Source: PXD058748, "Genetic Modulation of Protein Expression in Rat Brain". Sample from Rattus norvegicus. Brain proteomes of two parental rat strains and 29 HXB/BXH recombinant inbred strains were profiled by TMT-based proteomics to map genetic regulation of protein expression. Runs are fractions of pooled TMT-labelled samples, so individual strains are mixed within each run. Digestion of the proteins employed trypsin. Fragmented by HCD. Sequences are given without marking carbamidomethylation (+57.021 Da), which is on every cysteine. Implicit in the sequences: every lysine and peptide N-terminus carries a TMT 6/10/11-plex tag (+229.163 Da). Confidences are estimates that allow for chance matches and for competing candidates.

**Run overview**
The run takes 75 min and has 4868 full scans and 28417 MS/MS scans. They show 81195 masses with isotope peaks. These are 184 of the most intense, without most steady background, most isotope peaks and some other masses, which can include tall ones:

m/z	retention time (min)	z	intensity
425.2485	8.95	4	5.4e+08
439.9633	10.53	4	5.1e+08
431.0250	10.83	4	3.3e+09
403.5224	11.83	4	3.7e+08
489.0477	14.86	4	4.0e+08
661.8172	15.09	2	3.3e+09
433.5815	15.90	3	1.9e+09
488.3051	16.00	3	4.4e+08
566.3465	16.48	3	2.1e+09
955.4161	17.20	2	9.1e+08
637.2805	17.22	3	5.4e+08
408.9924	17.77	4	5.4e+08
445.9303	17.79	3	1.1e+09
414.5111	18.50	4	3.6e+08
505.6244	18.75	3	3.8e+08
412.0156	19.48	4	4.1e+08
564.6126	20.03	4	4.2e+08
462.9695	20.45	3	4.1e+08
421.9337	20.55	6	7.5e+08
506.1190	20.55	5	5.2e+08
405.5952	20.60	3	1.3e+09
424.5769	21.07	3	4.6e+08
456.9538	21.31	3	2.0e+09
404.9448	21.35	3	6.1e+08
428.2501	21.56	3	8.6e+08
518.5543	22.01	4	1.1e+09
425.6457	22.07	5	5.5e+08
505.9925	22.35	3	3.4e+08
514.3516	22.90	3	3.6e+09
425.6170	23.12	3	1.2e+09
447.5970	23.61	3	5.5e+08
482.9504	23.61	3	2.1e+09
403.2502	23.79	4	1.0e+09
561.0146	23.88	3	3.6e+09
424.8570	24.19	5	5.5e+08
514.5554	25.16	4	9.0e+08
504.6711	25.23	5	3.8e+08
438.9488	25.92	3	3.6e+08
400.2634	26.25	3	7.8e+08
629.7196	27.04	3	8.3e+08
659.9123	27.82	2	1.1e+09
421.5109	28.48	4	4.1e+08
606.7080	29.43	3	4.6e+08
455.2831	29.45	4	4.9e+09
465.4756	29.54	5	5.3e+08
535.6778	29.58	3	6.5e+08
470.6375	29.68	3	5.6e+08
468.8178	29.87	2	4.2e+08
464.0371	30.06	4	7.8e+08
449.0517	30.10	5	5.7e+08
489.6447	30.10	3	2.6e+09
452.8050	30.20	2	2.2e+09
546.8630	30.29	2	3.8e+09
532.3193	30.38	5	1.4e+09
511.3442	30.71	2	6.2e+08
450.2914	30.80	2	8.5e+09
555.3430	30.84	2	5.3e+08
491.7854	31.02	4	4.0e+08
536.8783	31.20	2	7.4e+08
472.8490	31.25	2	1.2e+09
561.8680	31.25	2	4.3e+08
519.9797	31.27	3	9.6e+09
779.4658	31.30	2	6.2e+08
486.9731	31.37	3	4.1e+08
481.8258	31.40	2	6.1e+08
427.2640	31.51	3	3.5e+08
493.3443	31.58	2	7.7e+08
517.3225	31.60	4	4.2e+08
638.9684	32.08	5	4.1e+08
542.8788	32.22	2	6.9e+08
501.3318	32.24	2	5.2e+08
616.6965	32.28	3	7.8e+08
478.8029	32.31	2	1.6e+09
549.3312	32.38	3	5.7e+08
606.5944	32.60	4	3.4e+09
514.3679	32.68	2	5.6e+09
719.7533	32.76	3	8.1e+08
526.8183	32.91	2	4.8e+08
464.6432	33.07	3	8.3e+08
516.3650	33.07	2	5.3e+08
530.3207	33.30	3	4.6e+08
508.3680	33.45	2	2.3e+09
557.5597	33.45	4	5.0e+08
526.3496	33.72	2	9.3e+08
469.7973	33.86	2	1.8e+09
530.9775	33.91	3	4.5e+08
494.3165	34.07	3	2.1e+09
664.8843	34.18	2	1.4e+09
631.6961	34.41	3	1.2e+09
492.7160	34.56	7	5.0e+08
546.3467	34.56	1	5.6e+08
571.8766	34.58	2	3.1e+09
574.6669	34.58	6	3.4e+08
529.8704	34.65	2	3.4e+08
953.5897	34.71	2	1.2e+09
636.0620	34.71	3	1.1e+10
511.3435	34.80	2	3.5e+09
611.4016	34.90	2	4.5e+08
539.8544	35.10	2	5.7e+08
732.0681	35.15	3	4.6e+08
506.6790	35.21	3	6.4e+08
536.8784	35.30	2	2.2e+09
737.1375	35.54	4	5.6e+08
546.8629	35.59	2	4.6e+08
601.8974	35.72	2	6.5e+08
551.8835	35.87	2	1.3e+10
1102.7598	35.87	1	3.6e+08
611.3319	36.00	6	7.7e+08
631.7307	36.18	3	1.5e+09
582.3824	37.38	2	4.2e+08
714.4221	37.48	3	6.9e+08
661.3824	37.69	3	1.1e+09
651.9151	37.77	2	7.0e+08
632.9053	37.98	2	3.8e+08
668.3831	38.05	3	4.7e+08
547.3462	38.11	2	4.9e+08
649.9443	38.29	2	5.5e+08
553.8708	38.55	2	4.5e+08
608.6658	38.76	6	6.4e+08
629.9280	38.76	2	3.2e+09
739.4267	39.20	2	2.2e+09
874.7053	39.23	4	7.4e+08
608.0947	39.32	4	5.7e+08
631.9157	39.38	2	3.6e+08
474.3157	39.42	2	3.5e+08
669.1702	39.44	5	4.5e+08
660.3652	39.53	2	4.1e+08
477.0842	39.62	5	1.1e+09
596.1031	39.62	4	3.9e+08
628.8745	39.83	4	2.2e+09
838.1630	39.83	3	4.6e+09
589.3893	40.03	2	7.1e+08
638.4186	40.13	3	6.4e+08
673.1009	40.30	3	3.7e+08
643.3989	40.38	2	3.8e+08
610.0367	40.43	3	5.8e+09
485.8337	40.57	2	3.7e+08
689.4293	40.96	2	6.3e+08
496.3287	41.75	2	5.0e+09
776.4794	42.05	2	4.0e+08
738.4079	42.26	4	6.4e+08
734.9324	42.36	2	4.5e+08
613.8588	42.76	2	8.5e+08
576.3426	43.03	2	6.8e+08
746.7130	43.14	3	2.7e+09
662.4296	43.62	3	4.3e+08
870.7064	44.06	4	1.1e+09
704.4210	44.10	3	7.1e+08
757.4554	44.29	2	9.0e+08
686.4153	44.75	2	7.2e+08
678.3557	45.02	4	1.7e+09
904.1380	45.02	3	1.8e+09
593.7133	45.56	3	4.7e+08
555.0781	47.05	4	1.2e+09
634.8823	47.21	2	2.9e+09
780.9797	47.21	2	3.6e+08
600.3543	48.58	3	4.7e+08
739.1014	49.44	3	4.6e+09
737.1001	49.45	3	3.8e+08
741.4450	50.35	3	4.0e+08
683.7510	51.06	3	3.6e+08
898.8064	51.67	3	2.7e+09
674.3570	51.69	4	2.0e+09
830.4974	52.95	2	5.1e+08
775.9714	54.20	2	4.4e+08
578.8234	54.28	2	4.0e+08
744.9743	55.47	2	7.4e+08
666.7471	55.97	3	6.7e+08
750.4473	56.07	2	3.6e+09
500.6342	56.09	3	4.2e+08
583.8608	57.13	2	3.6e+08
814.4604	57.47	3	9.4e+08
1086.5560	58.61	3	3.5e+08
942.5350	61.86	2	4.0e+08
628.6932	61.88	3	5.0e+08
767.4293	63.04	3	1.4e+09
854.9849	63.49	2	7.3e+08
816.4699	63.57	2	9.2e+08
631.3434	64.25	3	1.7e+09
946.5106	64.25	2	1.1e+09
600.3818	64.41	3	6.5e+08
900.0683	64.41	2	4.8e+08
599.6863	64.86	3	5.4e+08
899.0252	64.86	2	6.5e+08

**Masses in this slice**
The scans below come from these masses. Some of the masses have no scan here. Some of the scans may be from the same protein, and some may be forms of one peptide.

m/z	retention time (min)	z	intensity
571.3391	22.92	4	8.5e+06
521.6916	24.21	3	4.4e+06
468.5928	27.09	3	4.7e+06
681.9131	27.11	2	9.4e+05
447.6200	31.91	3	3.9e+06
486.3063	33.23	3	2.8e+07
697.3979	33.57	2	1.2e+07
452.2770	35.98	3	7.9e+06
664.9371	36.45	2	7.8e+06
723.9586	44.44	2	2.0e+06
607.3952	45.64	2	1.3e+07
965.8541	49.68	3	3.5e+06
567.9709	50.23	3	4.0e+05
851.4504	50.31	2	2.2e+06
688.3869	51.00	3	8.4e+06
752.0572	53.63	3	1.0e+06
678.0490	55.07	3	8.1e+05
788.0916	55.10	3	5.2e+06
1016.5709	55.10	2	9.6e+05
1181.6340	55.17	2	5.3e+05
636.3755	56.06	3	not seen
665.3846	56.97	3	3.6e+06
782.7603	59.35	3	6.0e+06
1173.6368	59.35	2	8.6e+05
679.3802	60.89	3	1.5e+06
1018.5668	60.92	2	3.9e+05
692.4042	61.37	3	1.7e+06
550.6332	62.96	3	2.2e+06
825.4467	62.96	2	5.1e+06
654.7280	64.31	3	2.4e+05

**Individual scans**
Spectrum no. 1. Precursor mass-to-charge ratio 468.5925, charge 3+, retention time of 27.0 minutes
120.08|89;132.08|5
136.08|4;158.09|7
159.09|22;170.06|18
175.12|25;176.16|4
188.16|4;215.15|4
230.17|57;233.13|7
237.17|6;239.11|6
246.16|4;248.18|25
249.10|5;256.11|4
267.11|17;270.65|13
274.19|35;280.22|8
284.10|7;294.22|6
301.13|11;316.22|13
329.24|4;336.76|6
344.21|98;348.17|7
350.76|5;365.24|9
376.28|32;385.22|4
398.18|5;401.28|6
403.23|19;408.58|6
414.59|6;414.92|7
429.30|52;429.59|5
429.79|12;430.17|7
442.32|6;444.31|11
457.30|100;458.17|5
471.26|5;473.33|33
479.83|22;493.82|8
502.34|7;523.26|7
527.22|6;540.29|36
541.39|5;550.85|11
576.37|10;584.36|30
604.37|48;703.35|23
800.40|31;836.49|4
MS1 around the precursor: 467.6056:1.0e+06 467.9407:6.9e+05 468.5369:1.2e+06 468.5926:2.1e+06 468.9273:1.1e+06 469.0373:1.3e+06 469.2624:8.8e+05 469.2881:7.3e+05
First choice: NIFPYHEVR
How sure: almost certain
Protein: Glycogen debranching enzyme (Agl, A6HVA9)
Assignments: 457.30 b2, 344.21 b1, 120.08 imm(F), 230.17 intact tag, 429.30 a2, 604.37 b3, 540.29 y4, 274.19 y2, 800.40 y6, 175.12 y1, 703.35 y5, 403.23 y3, 267.11 internal HE, 316.22 a1, 270.65 y4++, 301.13 internal YH, 576.37 a3, 523.26 y4-NH3, 430.17 internal YHE, 158.09 y1-NH3, 239.11 internal HE-CO, 527.22 internal PYHE, 398.18 internal PYH, 249.10 internal HE-H2O, 136.08 imm(Y), 385.22 y3-H2O

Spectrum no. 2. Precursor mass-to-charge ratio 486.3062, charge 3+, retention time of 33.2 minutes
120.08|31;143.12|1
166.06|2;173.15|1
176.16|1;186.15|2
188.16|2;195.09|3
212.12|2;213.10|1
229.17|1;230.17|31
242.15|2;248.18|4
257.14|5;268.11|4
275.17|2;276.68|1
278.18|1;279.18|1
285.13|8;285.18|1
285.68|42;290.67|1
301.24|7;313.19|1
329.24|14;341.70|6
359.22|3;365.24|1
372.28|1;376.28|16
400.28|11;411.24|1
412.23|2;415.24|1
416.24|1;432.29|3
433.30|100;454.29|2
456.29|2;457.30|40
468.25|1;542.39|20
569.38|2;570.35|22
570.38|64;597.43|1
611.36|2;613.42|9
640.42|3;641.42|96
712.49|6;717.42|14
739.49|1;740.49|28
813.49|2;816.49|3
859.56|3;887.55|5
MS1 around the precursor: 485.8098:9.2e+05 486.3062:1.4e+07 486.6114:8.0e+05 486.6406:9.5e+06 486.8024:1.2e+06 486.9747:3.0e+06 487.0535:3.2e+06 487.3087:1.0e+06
First choice: VAGLAVFHGK
How sure: almost certain
Protein: HECT-type E3 ubiquitin transferase (Nedd4l, A0A0G2JUY1)
Assignments: 433.30 y2, 641.42 b5, 570.38 b4, 285.68 y3++, 457.30 b3, 120.08 imm(F), 230.17 intact tag, 740.49 b6, 570.35 y3, 542.39 a4, 376.28 y1, 717.42 y4, 329.24 b1, 400.28 b2, 613.42 a5, 285.13 internal FH, 301.24 a1, 712.49 a6, 887.55 b7, 257.14 internal FH-CO, 816.49 y5, 359.22 y4++, 859.56 a7, 195.09 internal HG, 242.15 internal AGL, 372.28 a2, 313.19 internal AGLA

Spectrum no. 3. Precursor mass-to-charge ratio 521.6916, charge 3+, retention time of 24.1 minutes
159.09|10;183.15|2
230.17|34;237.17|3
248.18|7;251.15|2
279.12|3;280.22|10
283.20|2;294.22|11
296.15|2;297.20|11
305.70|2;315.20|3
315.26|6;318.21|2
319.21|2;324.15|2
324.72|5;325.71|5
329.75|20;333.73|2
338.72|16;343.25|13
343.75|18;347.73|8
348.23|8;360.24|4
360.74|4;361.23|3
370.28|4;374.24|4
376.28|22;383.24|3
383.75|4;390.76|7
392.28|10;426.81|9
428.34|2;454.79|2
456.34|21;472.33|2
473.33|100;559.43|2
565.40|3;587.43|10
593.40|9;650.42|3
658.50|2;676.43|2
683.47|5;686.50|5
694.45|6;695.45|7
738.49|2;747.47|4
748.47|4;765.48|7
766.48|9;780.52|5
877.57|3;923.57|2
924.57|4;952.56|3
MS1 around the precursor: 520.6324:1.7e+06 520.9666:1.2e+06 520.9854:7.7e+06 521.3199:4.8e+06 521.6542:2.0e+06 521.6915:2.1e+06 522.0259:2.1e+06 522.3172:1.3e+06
First choice: KVPPPIPK
How sure: almost certain
Protein: Disks large-associated protein 3 (Dlgap3, P97838)
Assignments: 473.33 y2, 230.17 intact tag, 376.28 y1, 343.75 b2++, 294.22 b1++, 587.43 b1, 392.28 b3++, 390.76 y5++, 683.47 y4, 780.52 y5, 686.50 b2, 237.17 y2++, 877.57 y6, 658.50 a2, 559.43 a1

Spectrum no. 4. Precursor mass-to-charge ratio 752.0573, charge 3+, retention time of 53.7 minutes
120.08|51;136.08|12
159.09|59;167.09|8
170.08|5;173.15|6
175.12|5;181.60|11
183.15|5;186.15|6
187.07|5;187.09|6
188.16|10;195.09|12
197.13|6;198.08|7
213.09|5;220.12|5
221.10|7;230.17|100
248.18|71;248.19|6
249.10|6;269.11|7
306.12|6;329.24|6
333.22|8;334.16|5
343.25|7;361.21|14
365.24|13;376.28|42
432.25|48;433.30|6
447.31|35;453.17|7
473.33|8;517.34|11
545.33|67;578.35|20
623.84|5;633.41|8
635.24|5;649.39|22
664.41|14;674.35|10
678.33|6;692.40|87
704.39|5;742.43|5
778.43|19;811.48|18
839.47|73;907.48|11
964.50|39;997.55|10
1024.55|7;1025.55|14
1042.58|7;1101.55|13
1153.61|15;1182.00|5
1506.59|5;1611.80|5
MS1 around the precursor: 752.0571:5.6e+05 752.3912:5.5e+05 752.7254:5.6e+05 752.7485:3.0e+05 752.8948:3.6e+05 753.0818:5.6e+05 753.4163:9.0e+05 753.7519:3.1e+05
First choice: MALFFWQHGEEAMAK
How sure: almost certain
Protein: Transient receptor potential cation channel subfamily M member 3 (Trpm3, A0A8I6ALW5)
Assignments: 230.17 intact tag, 692.40 b4, 839.47 b5, 545.33 b3, 159.09 imm(W), 120.08 imm(F), 432.25 b2, 376.28 y1, 964.50 y7, 447.31 y2, 649.39 y4, 578.35 y3, 778.43 y5, 811.48 a5, 1153.61 b7, 1025.55 b6, 361.21 b1, 664.41 a4, 1101.55 y8, 195.09 internal HG, 907.48 y6, 517.34 a3, 997.55 a6, 674.35 b9++, 333.22 a1, 167.09 internal HG-CO, 453.17 internal HGEE, 187.07 internal GE, 334.16 internal FW

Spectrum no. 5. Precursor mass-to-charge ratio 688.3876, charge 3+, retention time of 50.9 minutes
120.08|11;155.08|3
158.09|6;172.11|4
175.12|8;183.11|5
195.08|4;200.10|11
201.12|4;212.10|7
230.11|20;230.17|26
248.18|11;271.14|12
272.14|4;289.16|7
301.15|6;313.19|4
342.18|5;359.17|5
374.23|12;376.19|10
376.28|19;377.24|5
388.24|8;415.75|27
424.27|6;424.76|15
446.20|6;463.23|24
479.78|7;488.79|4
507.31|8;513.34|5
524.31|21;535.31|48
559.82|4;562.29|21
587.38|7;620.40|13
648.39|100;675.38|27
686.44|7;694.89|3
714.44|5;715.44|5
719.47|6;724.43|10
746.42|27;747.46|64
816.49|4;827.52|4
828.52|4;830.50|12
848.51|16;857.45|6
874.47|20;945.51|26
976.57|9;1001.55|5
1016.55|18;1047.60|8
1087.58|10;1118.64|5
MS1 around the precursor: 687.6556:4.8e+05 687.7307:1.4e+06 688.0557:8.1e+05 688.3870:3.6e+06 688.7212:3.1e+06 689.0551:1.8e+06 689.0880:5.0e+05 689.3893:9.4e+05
First choice: GTFLVTQAAAQALVSSGGR
How sure: almost certain
Protein: (3R)-3-hydroxyacyl-CoA dehydrogenase (Hsd17b8, Q6MGB5)
Assignments: 648.39 b4, 747.46 b5, 535.31 b3, 675.38 y7, 746.42 y8, 230.17 intact tag, 945.51 y10, 463.23 y5, 562.29 y6, 230.11 internal TQ, 874.47 y9, 1016.55 y11, 848.51 b6, 620.40 a4, 830.50 b6-H2O, 271.14 internal QAA, 120.08 imm(F), 200.10 internal QA, 1087.58 y12, 376.19 y4, 976.57 b7, 175.12 y1, 1047.60 b8, 507.31 a3, 388.24 b2, 212.10 internal TQ-H2O, 289.16 y3, 719.47 a5, 857.45 y9-NH3, 158.09 y1-NH3, 301.15 internal TQA, 446.20 y5-NH3, 342.18 internal QAAA, 1118.64 b9, 359.17 y4-NH3, 183.11 internal VT-H2O, 272.14 y3-NH3, 172.11 internal QA-CO, 313.19 internal QAL, 201.12 internal VT

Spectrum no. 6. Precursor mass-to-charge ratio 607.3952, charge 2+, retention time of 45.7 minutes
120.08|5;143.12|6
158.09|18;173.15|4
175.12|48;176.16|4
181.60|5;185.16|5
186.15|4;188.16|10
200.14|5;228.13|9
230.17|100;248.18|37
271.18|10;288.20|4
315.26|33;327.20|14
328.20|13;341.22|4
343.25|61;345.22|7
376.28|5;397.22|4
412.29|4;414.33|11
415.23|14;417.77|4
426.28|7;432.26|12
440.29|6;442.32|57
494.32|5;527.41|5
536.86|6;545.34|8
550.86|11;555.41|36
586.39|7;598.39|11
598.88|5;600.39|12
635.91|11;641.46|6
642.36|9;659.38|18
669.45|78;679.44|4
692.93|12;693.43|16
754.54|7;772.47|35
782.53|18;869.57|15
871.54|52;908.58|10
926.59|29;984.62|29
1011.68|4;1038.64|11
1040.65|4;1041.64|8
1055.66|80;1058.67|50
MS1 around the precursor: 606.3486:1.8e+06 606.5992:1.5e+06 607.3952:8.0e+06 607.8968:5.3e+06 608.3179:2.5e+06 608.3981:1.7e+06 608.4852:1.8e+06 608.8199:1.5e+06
First choice: LVINISGLR
How sure: almost certain
Protein: Potassium voltage-gated channel subfamily A member 6 (Kcna6, P17659)
Assignments: 230.17 intact tag, 669.45 b4, 343.25 b1, 442.32 b2, 871.54 y8, 175.12 y1, 555.41 b3, 772.47 y7, 315.26 a1, 926.59 b7, 659.38 y6, 782.53 b5, 158.09 y1-NH3, 869.57 b6, 415.23 y4-NH3, 327.20 internal VIN, 328.20 y3-NH3, 432.26 y4, 414.33 a2, 598.39 prec-H2O++, 271.18 y2-NH3, 908.58 b7-H2O, 228.13 internal IN, 642.36 y6-NH3, 545.34 y5, 345.22 y3, 754.54 a5, 641.46 a4, 440.29 internal VINI, 200.14 internal IN-CO, 598.88 prec-NH3++, 527.41 a3, 288.20 y2, 341.22 internal INI

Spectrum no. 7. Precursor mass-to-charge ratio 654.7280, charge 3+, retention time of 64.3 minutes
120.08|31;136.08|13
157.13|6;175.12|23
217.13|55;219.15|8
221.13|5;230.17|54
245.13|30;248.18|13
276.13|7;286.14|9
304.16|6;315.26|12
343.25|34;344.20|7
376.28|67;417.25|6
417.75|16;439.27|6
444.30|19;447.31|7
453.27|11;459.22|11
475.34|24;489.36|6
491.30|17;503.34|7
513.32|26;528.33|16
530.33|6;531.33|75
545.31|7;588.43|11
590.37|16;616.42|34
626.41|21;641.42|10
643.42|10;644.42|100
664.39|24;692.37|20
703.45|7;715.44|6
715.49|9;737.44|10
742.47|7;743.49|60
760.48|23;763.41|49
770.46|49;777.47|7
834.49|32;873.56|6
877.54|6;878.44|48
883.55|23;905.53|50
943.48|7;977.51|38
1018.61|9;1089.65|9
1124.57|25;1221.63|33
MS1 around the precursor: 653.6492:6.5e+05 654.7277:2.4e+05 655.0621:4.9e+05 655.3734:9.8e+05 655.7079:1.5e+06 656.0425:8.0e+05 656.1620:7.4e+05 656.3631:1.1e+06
First choice: INALELLGATFVDK
How sure: almost certain
Protein: Protein fem-1 homolog C (Fem1c, A6IWV6)
Assignments: 376.28 y1, 230.17 intact tag, 770.46 b5, 343.25 b1, 120.08 imm(F), 883.55 b6, 491.30 y2, 528.33 b3, 590.37 y3, 315.26 a1, 641.42 b4, 737.44 y4

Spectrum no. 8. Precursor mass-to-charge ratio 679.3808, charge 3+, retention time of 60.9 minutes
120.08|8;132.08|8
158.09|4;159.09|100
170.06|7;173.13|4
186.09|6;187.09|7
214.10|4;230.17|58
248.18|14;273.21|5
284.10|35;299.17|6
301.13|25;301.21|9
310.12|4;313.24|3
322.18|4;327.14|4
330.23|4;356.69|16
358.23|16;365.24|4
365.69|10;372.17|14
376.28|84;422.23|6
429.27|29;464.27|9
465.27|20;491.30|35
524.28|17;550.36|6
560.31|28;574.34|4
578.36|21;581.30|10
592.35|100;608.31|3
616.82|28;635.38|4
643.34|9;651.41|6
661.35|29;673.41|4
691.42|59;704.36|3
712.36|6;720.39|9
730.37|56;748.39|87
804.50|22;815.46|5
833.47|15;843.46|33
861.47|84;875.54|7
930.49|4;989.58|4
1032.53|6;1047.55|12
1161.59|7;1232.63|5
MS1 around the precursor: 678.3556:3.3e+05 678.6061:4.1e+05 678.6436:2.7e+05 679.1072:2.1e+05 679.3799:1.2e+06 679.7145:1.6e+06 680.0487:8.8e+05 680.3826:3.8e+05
First choice: QAMTSIWNALVTDK
How sure: almost certain
Protein: Ecm29 proteasome adaptor and scaffold (Ecpas, A0A8I6A123)
Assignments: 592.35 y3, 159.09 imm(W), 748.39 b5, 376.28 y1, 861.47 b6, 691.42 y4, 230.17 intact tag, 730.37 b5-H2O, 491.30 y2, 843.46 b6-H2O, 429.27 b2, 661.35 b4, 560.31 b3, 301.13 internal WN, 804.50 y5, 358.23 b1, 833.47 a6, 372.17 internal WNA, 1047.55 b7, 643.34 b4-H2O, 720.39 a5, 1161.59 b8, 875.54 y6, 299.17 internal NAL, 186.09 internal NA, 1232.63 b9, 158.09 internal NA-CO, 673.41 y4-H2O, 989.58 y7, 330.23 a1, 574.34 y3-H2O

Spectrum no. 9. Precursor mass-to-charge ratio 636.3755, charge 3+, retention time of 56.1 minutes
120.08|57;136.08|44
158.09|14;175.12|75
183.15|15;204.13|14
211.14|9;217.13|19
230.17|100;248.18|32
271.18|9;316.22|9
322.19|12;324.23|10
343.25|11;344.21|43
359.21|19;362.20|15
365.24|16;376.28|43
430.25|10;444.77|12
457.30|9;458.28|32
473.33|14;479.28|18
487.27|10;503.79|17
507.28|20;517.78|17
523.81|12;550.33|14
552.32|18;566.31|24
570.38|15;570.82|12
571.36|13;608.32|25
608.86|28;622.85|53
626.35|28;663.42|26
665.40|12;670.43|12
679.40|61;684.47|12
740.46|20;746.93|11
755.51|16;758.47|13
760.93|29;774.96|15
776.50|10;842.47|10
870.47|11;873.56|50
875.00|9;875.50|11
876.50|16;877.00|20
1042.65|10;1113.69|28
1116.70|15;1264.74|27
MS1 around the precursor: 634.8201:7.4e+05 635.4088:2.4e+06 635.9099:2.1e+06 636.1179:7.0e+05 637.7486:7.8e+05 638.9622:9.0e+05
First choice: EQRPFFPILYVIR
How sure: almost certain
Protein: SEC24 homolog A, COPII coat complex component (Sec24a, D3ZZA8)
Assignments: 230.17 intact tag, 175.12 y1, 679.40 b9++, 120.08 imm(F), 622.85 b8++, 873.56 y7, 136.08 imm(Y), 760.93 b10++, 626.35 b3-NH3, 1264.74 y10, 663.42 y5, 566.31 b7++, 359.21 b1, 517.78 b6++, 774.96 y12++, 183.15 internal PI-CO, 362.20 b4-NH3++, 158.09 y1-NH3, 550.33 y4, 322.19 b3++, 870.47 b5-NH3, 324.23 internal PIL, 487.27 b2, 776.50 y6, 211.14 internal PI, 271.18 y2-NH3

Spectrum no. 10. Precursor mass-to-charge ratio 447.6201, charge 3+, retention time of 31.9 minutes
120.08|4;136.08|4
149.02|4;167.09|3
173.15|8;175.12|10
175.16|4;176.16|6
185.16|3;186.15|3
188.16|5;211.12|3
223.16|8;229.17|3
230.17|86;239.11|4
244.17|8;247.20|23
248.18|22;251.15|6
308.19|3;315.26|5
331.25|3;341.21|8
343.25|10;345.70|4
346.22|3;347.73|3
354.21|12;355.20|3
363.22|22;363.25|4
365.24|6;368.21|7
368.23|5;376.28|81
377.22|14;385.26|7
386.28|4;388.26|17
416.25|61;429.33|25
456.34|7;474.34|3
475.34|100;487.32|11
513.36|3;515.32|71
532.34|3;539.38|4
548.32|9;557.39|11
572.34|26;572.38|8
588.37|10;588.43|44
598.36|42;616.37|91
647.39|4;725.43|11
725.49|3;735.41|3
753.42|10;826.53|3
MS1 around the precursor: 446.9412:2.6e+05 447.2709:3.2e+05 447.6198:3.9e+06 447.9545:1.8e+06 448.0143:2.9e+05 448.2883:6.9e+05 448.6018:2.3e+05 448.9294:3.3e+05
First choice: WVTHLVK
How sure: almost certain
Protein: Rho-associated protein kinase 1 (Rock1, Q63644)
Assignments: 475.34 y2, 616.37 b3, 230.17 intact tag, 376.28 y1, 515.32 b2, 416.25 b1, 588.43 y3, 598.36 b3-H2O, 388.26 a1, 377.22 b4++, 487.32 a2, 725.43 a4, 588.37 a3, 753.42 b4, 223.16 internal HL-CO, 368.21 b4-H2O++, 251.15 internal HL, 363.25 y4++, 239.11 internal TH, 725.49 y4, 211.12 internal TH-CO, 735.41 b4-H2O, 826.53 y5

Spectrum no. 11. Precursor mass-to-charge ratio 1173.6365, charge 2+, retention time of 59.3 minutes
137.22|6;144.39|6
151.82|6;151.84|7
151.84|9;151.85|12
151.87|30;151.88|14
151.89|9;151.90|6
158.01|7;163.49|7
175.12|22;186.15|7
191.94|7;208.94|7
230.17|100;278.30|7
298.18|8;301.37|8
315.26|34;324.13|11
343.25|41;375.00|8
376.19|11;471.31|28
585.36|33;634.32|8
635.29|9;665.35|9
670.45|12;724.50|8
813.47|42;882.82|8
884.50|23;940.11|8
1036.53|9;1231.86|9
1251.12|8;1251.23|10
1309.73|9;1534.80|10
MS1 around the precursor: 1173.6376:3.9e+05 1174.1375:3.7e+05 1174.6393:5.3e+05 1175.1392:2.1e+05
First choice: LQNLDALSNLTVLSMQSNR
How sure: highly likely
Protein: Protein phosphatase 1 regulatory subunit 7 (Ppp1r7, Q5HZV9)
Assignments: 230.17 intact tag, 813.47 b5, 343.25 b1, 315.26 a1, 585.36 b3, 471.31 b2, 884.50 b6, 175.12 y1, 376.19 y3, 635.29 y5

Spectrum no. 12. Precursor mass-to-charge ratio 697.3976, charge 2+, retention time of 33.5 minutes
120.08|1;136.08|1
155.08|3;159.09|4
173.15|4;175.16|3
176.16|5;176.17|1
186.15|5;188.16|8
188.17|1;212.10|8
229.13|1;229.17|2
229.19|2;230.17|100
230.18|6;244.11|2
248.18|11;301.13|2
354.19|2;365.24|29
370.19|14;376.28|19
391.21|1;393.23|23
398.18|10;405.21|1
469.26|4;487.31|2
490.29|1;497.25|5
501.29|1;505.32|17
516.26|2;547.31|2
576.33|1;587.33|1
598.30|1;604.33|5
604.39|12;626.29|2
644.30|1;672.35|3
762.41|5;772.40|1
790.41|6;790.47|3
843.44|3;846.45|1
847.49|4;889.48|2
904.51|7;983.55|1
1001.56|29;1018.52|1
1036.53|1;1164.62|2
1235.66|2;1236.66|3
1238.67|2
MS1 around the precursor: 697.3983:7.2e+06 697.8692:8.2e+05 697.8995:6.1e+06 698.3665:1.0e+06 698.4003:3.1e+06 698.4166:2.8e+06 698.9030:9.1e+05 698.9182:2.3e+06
First choice: YPGGWVEK
How sure: almost certain
Protein: Sodium/potassium-transporting ATPase subunit alpha-2 (Atp1a2, P06686)
Assignments: 230.17 intact tag, 1001.56 y7, 365.24 a1, 393.23 b1, 376.28 y1, 505.32 y2, 604.39 y3, 398.18 internal PGGW, 212.10 internal PGG, 904.51 y6, 790.41 b5, 497.25 internal PGGWV, 762.41 a5, 604.33 b4, 847.49 y5, 159.09 imm(W), 790.47 y4, 155.08 internal PG, 487.31 y2-H2O, 626.29 internal PGGWVE, 889.48 b6, 301.13 internal GGW, 244.11 internal GW, 547.31 b3, 136.08 imm(Y), 1018.52 b7, 983.55 y7-H2O, 772.40 b5-H2O, 490.29 b2, 501.29 y7++, 576.33 a4

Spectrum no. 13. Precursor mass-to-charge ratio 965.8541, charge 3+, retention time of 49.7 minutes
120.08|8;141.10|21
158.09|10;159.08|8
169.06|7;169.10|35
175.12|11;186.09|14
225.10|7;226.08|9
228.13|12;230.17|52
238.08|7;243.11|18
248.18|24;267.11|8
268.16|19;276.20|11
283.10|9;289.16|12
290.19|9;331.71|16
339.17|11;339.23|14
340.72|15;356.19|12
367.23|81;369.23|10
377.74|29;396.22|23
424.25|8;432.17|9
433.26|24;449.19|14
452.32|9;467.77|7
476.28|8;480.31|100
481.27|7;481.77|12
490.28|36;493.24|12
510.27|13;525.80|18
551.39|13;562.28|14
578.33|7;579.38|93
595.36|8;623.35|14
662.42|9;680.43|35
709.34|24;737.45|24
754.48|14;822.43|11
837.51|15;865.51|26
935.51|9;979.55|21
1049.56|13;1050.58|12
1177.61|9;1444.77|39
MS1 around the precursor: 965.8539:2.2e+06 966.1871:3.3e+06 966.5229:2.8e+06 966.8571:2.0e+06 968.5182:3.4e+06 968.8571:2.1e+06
First choice: HLVTGQNANSTVPAVQNLLFLCGGR
How sure: almost certain
Protein: Glutamine amidotransferase-like class 1 domain-containing protein 1 (Gatd1, M0R4Z8)
Assignments: 480.31 b2, 579.38 b3, 367.23 b1, 230.17 intact tag, 1444.77 y13, 490.28 b7++, 680.43 b4, 169.10 internal PA, 865.51 b6, 709.34 y6, 433.26 b6++, 737.45 b5, 396.22 internal PAVQ, 141.10 internal PA-CO, 979.55 b7, 268.16 internal VPA, 525.80 b8++, 243.11 internal QN, 331.71 b4-H2O++, 340.72 b4++, 837.51 a6, 449.19 y4, 339.23 a1, 623.35 internal PAVQNL, 186.09 internal GQ, 562.28 y5, 510.27 internal PAVQN, 1049.56 y9, 551.39 a3, 356.19 internal QNL, 228.13 internal VQ, 289.16 y3, 481.77 b7-NH3++, 1050.58 b8, 175.12 y1, 822.43 y7, 158.09 y1-NH3, 369.23 b5++, 935.51 y8, 662.42 b4-H2O, 452.32 a2, 1177.61 y10, 432.17 y4-NH3, 290.19 b3++, 424.25 b6-H2O++, 159.08 internal TG, 120.08 imm(F), 225.10 y4++, 481.27 b7-H2O++

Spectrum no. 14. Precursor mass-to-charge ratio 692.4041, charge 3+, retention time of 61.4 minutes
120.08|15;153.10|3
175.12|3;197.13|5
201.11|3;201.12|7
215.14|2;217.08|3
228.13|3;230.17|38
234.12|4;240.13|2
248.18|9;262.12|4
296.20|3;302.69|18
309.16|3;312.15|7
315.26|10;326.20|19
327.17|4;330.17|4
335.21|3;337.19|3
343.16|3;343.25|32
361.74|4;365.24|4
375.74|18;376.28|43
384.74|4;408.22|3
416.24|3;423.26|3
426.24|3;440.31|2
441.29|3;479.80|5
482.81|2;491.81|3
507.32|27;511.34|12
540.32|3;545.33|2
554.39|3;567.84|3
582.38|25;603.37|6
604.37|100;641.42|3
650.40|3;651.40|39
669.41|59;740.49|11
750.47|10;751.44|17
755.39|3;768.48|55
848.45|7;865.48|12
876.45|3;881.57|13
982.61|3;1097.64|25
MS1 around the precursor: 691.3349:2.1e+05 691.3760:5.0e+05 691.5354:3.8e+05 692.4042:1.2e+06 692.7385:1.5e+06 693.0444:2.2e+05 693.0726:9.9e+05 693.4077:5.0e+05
First choice: LPAASVLTDINFPMK
How sure: almost certain
Protein: Adhesion G protein-coupled receptor B3 (Adgrb3, D4A831)
Assignments: 604.37 y3, 669.41 b5, 768.48 b6, 376.28 y1, 651.40 b5-H2O, 230.17 intact tag, 343.25 b1, 507.32 y2, 582.38 b4, 1097.64 b9, 302.69 y3++, 751.44 y4, 120.08 imm(F), 881.57 b7, 865.48 y5, 511.34 b3, 740.49 a6, 315.26 a1, 750.47 b6-H2O, 312.15 internal LTD-H2O, 848.45 y5-NH3, 197.13 internal LT-H2O, 262.12 internal NF, 234.12 internal NF-CO, 327.17 internal PAAS, 330.17 internal LTD, 641.42 a5, 228.13 internal IN, 982.61 b8, 554.39 a4, 343.16 internal DIN, 426.24 internal PAASV, 217.08 internal TD, 440.31 b2, 240.13 internal PAA, 215.14 internal LT

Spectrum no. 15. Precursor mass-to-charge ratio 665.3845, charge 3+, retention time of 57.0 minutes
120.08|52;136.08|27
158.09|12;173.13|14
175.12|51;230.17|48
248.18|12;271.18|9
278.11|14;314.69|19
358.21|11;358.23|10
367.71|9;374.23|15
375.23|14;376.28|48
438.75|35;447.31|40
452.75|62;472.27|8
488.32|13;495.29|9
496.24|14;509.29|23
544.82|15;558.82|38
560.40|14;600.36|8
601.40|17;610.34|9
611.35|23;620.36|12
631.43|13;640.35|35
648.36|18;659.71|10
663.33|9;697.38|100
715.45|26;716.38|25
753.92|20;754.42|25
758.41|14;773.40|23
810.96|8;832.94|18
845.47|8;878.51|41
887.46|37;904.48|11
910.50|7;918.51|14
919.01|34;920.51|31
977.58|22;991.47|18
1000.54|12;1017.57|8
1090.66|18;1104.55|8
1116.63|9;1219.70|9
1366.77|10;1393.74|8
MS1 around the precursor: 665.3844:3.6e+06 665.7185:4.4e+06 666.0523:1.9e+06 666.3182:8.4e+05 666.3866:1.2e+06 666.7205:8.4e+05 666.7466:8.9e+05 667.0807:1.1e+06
First choice: QNRFEIVYNLLSLR
How sure: almost certain
Protein: NADH dehydrogenase [ubiquinone] iron-sulfur protein 3, mitochondrial (Ndufs3, D3ZG43)
Assignments: 697.38 b9++, 452.75 b5++, 120.08 imm(F), 175.12 y1, 230.17 intact tag, 878.51 y7, 558.82 b7++, 887.46 b5-NH3, 640.35 b8++, 136.08 imm(Y), 715.45 y6, 754.42 b10++ M+1, 611.35 b3-NH3, 509.29 b6++, 977.58 y8, 753.92 b10++, 314.69 b3++, 1090.66 y9, 601.40 y5, 758.41 b4-NH3, 278.11 internal YN, 375.23 y3, 488.32 y4, 158.09 y1-NH3, 1000.54 b6-NH3, 358.21 y3-NH3, 904.48 b5, 659.71 prec-NH3+++, 358.23 b1, 1366.77 y11, 1116.63 b7, 1219.70 y10, 271.18 y2-NH3, 472.27 b2, 1017.57 b6, 1393.74 b9

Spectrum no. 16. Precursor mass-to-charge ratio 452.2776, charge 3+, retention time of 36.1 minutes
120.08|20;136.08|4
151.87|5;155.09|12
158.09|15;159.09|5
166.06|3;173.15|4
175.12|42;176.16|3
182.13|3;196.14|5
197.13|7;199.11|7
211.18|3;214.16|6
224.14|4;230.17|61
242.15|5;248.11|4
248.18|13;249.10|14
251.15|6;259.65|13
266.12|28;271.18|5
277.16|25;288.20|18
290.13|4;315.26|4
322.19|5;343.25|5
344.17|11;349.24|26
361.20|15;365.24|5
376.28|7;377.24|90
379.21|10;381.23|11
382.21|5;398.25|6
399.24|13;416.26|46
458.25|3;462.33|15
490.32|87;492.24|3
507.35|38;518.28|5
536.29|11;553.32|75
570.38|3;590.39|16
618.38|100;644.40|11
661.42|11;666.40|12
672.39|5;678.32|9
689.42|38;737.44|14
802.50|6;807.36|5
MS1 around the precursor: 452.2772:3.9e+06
First choice: FLQAIHQLR
How sure: almost certain
Protein: Small conductance calcium-activated potassium channel protein 3 (Kcnn3, P70605) (or a close relative)
Assignments: 618.38 b3, 377.24 b1, 490.32 b2, 553.32 y4, 230.17 intact tag, 416.26 y3, 175.12 y1, 689.42 b4, 266.12 internal HQ, 349.24 a1, 277.16 y4++, 120.08 imm(F), 288.20 y2, 590.39 a3, 158.09 y1-NH3, 462.33 a2, 737.44 y6, 399.24 y3-NH3, 666.40 y5, 536.29 y4-NH3, 661.42 a4, 379.21 internal IHQ, 214.16 internal LQ-CO, 398.25 y3-H2O, 251.15 internal IH, 802.50 b5, 242.15 internal LQ, 672.39 b4-NH3, 271.18 y2-NH3, 322.19 internal AIH

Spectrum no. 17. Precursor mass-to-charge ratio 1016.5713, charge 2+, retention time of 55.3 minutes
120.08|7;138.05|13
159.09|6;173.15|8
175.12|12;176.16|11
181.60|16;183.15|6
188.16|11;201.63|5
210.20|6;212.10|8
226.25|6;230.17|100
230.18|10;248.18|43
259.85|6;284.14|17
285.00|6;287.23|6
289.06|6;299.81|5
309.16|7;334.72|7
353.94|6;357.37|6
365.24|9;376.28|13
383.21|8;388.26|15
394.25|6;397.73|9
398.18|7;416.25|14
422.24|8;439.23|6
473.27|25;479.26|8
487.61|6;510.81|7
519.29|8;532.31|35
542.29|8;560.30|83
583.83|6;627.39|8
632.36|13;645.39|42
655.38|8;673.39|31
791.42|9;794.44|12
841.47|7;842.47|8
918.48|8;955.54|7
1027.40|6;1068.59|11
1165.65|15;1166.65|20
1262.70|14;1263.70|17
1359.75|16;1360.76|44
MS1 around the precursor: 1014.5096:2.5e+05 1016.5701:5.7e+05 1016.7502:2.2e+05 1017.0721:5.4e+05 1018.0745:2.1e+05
First choice: WGSLPPPGGLGGPWVAVR
How sure: almost certain
Protein: Probable N-acetyltransferase 14 (Nat14, A6KNQ5)
Assignments: 230.17 intact tag, 560.30 b3, 645.39 a4, 532.31 a3, 673.39 b4, 473.27 b2, 1166.65 y12 M+1, 1263.70 y13 M+1, 1359.75 y14, 1165.65 y12, 388.26 a1, 1262.70 y13, 416.25 b1, 175.12 y1, 1068.59 y11, 422.24 internal PPGGL, 479.26 internal PPGGLG, 383.21 internal PWV, 212.10 internal PGG, 519.29 internal PPPGGL, 542.29 b3-H2O, 842.47 y8 M+1, 655.38 b4-H2O, 841.47 y8, 309.16 internal PPGG, 398.18 internal GGPW, 159.09 imm(W), 439.23 internal PGGLGG

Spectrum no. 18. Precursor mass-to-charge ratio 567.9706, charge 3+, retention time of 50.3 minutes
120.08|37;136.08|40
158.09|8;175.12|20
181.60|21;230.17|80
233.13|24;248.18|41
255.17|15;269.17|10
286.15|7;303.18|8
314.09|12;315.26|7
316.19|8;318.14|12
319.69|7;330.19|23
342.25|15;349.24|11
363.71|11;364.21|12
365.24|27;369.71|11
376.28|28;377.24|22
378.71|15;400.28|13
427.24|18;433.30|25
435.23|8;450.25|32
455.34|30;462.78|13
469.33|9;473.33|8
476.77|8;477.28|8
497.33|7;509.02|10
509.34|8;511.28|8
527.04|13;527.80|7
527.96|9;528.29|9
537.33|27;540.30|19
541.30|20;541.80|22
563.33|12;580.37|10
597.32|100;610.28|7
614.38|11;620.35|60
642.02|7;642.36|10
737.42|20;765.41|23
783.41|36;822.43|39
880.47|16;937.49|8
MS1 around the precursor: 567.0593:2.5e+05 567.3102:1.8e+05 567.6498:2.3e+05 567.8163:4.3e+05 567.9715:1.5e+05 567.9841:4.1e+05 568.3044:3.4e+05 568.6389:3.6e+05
First choice: FYGPAGPYGIFAGR
How sure: almost certain
Protein: Membrane-associated progesterone receptor component 2 (Pgrmc2, Q5XIU9)
Assignments: 597.32 b3, 230.17 intact tag, 620.35 y6, 136.08 imm(Y), 822.43 b6, 120.08 imm(F), 783.41 y7, 450.25 y4, 765.41 b5, 377.24 b1, 175.12 y1, 737.42 a5, 540.30 b2, 880.47 y8, 318.14 internal YGP, 563.33 y5, 349.24 a1, 158.09 y1-NH3, 937.49 y9, 303.18 y3, 286.15 y3-NH3

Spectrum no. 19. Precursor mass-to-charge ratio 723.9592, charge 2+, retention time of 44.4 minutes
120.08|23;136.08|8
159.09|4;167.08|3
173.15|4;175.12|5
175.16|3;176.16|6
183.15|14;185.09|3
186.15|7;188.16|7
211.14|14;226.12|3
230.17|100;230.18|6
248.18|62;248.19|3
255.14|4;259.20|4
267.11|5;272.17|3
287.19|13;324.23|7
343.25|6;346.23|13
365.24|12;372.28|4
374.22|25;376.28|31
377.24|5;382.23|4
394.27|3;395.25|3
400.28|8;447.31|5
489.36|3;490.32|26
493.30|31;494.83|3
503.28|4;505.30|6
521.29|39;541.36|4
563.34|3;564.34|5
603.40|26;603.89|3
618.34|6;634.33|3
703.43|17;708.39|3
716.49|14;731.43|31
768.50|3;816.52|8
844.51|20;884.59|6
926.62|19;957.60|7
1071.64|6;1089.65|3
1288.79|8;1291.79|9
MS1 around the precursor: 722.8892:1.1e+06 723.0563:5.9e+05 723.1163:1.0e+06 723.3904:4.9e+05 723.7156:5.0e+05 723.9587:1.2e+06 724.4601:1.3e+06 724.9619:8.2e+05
First choice: GSFPLIINK
How sure: almost certain
Protein: T-cell surface glycoprotein CD4 (Cd4, P05540)
Assignments: 230.17 intact tag, 521.29 b3, 731.43 b5, 376.28 y1, 493.30 a3, 490.32 y2, 603.40 y3, 374.22 b2, 120.08 imm(F), 844.51 b6, 926.62 y6, 703.43 a5, 716.49 y4, 211.14 internal PL, 183.15 internal PL-CO, 346.23 a2, 287.19 b1, 816.52 a6, 324.23 internal PLI, 957.60 b7, 618.34 b4, 1071.64 b8, 503.28 b3-H2O, 259.20 a1

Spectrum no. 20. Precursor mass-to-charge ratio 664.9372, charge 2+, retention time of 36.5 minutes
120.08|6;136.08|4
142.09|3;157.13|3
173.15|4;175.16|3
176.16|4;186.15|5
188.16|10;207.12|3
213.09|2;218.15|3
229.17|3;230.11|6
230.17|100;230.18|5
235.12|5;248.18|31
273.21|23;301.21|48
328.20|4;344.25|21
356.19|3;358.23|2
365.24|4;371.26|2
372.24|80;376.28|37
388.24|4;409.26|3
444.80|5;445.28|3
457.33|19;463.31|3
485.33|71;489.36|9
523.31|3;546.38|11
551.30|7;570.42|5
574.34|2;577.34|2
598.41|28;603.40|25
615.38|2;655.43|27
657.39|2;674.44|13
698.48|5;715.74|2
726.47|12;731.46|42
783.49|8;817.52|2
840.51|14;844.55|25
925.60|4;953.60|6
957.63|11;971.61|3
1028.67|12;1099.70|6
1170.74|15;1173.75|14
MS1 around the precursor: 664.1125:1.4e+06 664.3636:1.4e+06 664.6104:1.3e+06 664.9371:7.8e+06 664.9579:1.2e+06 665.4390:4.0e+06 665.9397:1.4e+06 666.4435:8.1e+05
First choice: AALLGAGGLK
How sure: almost certain
Protein: Death-associated protein kinase 3 (Dapk3, O88764)
Assignments: 230.17 intact tag, 372.24 b2, 485.33 b3, 301.21 b1, 731.46 y6, 376.28 y1, 598.41 b4, 655.43 b5, 603.40 y4, 844.55 y7, 273.21 a1, 344.25 a2, 457.33 a3, 840.51 b8, 674.44 y5, 1028.67 y9, 726.47 b6, 546.38 y3, 957.63 y8, 489.36 y2, 783.49 b7, 953.60 b9, 570.42 a4, 698.48 a6, 925.60 a9

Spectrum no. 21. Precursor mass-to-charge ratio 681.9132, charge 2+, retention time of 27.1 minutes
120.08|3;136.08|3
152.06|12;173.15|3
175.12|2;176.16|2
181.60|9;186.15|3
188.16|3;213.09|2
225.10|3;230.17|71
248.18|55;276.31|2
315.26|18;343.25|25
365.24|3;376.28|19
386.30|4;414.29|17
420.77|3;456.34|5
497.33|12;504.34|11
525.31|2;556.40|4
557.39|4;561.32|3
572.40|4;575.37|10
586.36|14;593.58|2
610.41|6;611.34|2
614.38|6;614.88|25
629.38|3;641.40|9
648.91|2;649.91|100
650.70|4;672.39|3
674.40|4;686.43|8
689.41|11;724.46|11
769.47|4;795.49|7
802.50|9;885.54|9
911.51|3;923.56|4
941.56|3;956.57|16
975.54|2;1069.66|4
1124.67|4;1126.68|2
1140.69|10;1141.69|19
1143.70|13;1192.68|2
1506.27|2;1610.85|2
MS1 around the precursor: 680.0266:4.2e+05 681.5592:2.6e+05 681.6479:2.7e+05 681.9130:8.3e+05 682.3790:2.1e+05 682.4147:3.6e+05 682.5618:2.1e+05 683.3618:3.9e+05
First choice: LAM(+15.99)LNAQK
How sure: almost certain
Protein: Spermatogenesis associated 13 (Spata13, A0A8I6ACW7)
Assignments: 649.91 prec-CH4SO++, 230.17 intact tag, 343.25 b1, 376.28 y1, 315.26 a1, 414.29 b2, 956.57 y7-CH4SO, 497.33 b3-CH4SO, 689.41 y4, 504.34 y2, 724.46 b5-CH4SO, 575.37 y3, 885.54 y6-CH4SO, 802.50 y5, 795.49 b6-CH4SO, 610.41 b4-CH4SO, 923.56 b7-CH4SO, 386.30 a2, 561.32 b3, 672.39 y4-NH3

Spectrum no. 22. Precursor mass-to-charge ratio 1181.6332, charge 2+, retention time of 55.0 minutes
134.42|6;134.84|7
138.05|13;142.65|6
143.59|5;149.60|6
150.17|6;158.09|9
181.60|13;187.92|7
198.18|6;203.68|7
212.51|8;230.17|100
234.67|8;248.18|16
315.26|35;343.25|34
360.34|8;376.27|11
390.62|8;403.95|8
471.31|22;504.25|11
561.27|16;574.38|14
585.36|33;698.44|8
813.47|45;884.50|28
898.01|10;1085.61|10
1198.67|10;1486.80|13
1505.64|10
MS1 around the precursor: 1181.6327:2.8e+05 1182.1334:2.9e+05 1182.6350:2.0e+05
Compared with scan 11, this peptide measures about 15.99 Da heavier. The peaks in common include scan 11's b1, b2, b3, b5 and b6.
First choice: LQNLDALSNLTVLSM(+15.99)QSNR
How sure: highly likely
Protein: Protein phosphatase 1 regulatory subunit 7 (Ppp1r7, Q5HZV9)
Assignments: 230.17 intact tag, 813.47 b5, 315.26 a1, 343.25 b1, 585.36 b3, 884.50 b6, 471.31 b2, 504.25 y4, 1198.67 b9, 158.09 y1-NH3, 698.44 b4

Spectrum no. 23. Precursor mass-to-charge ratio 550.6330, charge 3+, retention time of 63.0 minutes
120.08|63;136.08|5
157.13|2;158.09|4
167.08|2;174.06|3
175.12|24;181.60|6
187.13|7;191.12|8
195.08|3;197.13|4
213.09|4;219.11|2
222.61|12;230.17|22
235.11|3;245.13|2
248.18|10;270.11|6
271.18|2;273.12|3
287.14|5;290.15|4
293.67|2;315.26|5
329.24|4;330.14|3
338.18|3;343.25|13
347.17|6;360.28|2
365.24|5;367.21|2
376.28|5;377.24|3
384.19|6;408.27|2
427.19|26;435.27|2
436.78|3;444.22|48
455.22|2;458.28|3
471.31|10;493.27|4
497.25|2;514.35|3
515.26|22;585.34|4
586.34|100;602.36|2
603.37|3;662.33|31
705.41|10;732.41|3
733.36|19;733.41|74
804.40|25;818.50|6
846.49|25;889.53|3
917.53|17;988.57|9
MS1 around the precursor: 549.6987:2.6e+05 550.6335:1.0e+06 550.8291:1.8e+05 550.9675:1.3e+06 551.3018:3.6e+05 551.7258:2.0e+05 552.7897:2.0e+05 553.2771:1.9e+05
First choice: LQDFLAAFAPGDR
How sure: almost certain
Protein: non-specific serine/threonine protein kinase (Mast3, A0A8I6A5R8)
Assignments: 586.34 b3, 733.41 b4, 120.08 imm(F), 444.22 y4, 662.33 y6, 427.19 y4-NH3, 846.49 b5, 804.40 y8, 175.12 y1, 230.17 intact tag, 515.26 y5, 733.36 y7, 917.53 b6, 343.25 b1, 222.61 y4++, 471.31 b2, 705.41 a4, 988.57 b7, 191.12 internal AF-CO, 818.50 a5, 347.17 y3, 270.11 internal PGD, 315.26 a1, 290.15 internal AAF, 158.09 y1-NH3, 330.14 y3-NH3, 273.12 y2-NH3, 889.53 a6, 219.11 internal AF, 497.25 y5-H2O

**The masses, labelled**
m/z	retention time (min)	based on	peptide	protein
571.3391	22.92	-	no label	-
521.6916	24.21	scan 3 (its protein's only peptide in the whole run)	KVPPPIPK	Dlgap3 (rests on one peptide)
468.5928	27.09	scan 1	NIFPYHEVR	Agl
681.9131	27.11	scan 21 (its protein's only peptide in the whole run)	LAM(+15.99)LNAQK	Spata13 (rests on one peptide)
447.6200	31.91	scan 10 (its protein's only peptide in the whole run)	WVTHLVK	Rock1 (rests on one peptide)
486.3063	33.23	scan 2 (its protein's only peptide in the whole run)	VAGLAVFHGK	Nedd4l (rests on one peptide)
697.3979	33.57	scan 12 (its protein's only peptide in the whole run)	YPGGWVEK	Atp1a2 (rests on one peptide)
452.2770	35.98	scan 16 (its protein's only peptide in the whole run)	FLQAIHQLR	Kcnn3 (or a close relative) (rests on one peptide)
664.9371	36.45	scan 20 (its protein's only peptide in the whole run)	AALLGAGGLK	Dapk3 (rests on one peptide)
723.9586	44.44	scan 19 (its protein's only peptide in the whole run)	GSFPLIINK	Cd4 (rests on one peptide)
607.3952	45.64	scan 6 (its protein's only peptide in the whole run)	LVINISGLR	Kcna6 (rests on one peptide)
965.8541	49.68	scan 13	HLVTGQNANSTVPAVQNLLFLCGGR	Gatd1
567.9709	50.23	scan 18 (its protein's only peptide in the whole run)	FYGPAGPYGIFAGR	Pgrmc2 (rests on one peptide)
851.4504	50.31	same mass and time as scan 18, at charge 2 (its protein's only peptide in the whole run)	FYGPAGPYGIFAGR	Pgrmc2 (rests on one peptide)
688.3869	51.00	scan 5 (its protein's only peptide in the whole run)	GTFLVTQAAAQALVSSGGR	Hsd17b8 (rests on one peptide)
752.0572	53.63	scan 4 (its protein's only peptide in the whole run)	MALFFWQHGEEAMAK	Trpm3 (rests on one peptide)
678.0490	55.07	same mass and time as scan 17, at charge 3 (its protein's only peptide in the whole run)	WGSLPPPGGLGGPWVAVR	Nat14 (rests on one peptide)
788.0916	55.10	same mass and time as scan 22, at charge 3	LQNLDALSNLTVLSM(+15.99)QSNR	Ppp1r7
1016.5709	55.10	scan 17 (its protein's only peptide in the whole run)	WGSLPPPGGLGGPWVAVR	Nat14 (rests on one peptide)
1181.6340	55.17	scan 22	LQNLDALSNLTVLSM(+15.99)QSNR	Ppp1r7
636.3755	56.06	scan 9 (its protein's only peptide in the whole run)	EQRPFFPILYVIR	Sec24a (rests on one peptide)
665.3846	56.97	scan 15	QNRFEIVYNLLSLR	Ndufs3
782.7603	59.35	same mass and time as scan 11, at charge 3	LQNLDALSNLTVLSMQSNR	Ppp1r7
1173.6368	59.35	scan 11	LQNLDALSNLTVLSMQSNR	Ppp1r7
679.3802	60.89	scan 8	QAMTSIWNALVTDK	Ecpas
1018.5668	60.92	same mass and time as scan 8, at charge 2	QAMTSIWNALVTDK	Ecpas
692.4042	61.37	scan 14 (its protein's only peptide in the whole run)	LPAASVLTDINFPMK	Adgrb3 (rests on one peptide)
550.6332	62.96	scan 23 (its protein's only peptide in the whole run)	LQDFLAAFAPGDR	Mast3 (rests on one peptide)
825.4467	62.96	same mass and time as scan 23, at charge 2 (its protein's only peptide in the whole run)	LQDFLAAFAPGDR	Mast3 (rests on one peptide)
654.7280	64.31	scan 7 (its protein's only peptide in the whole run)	INALELLGATFVDK	Fem1c (rests on one peptide)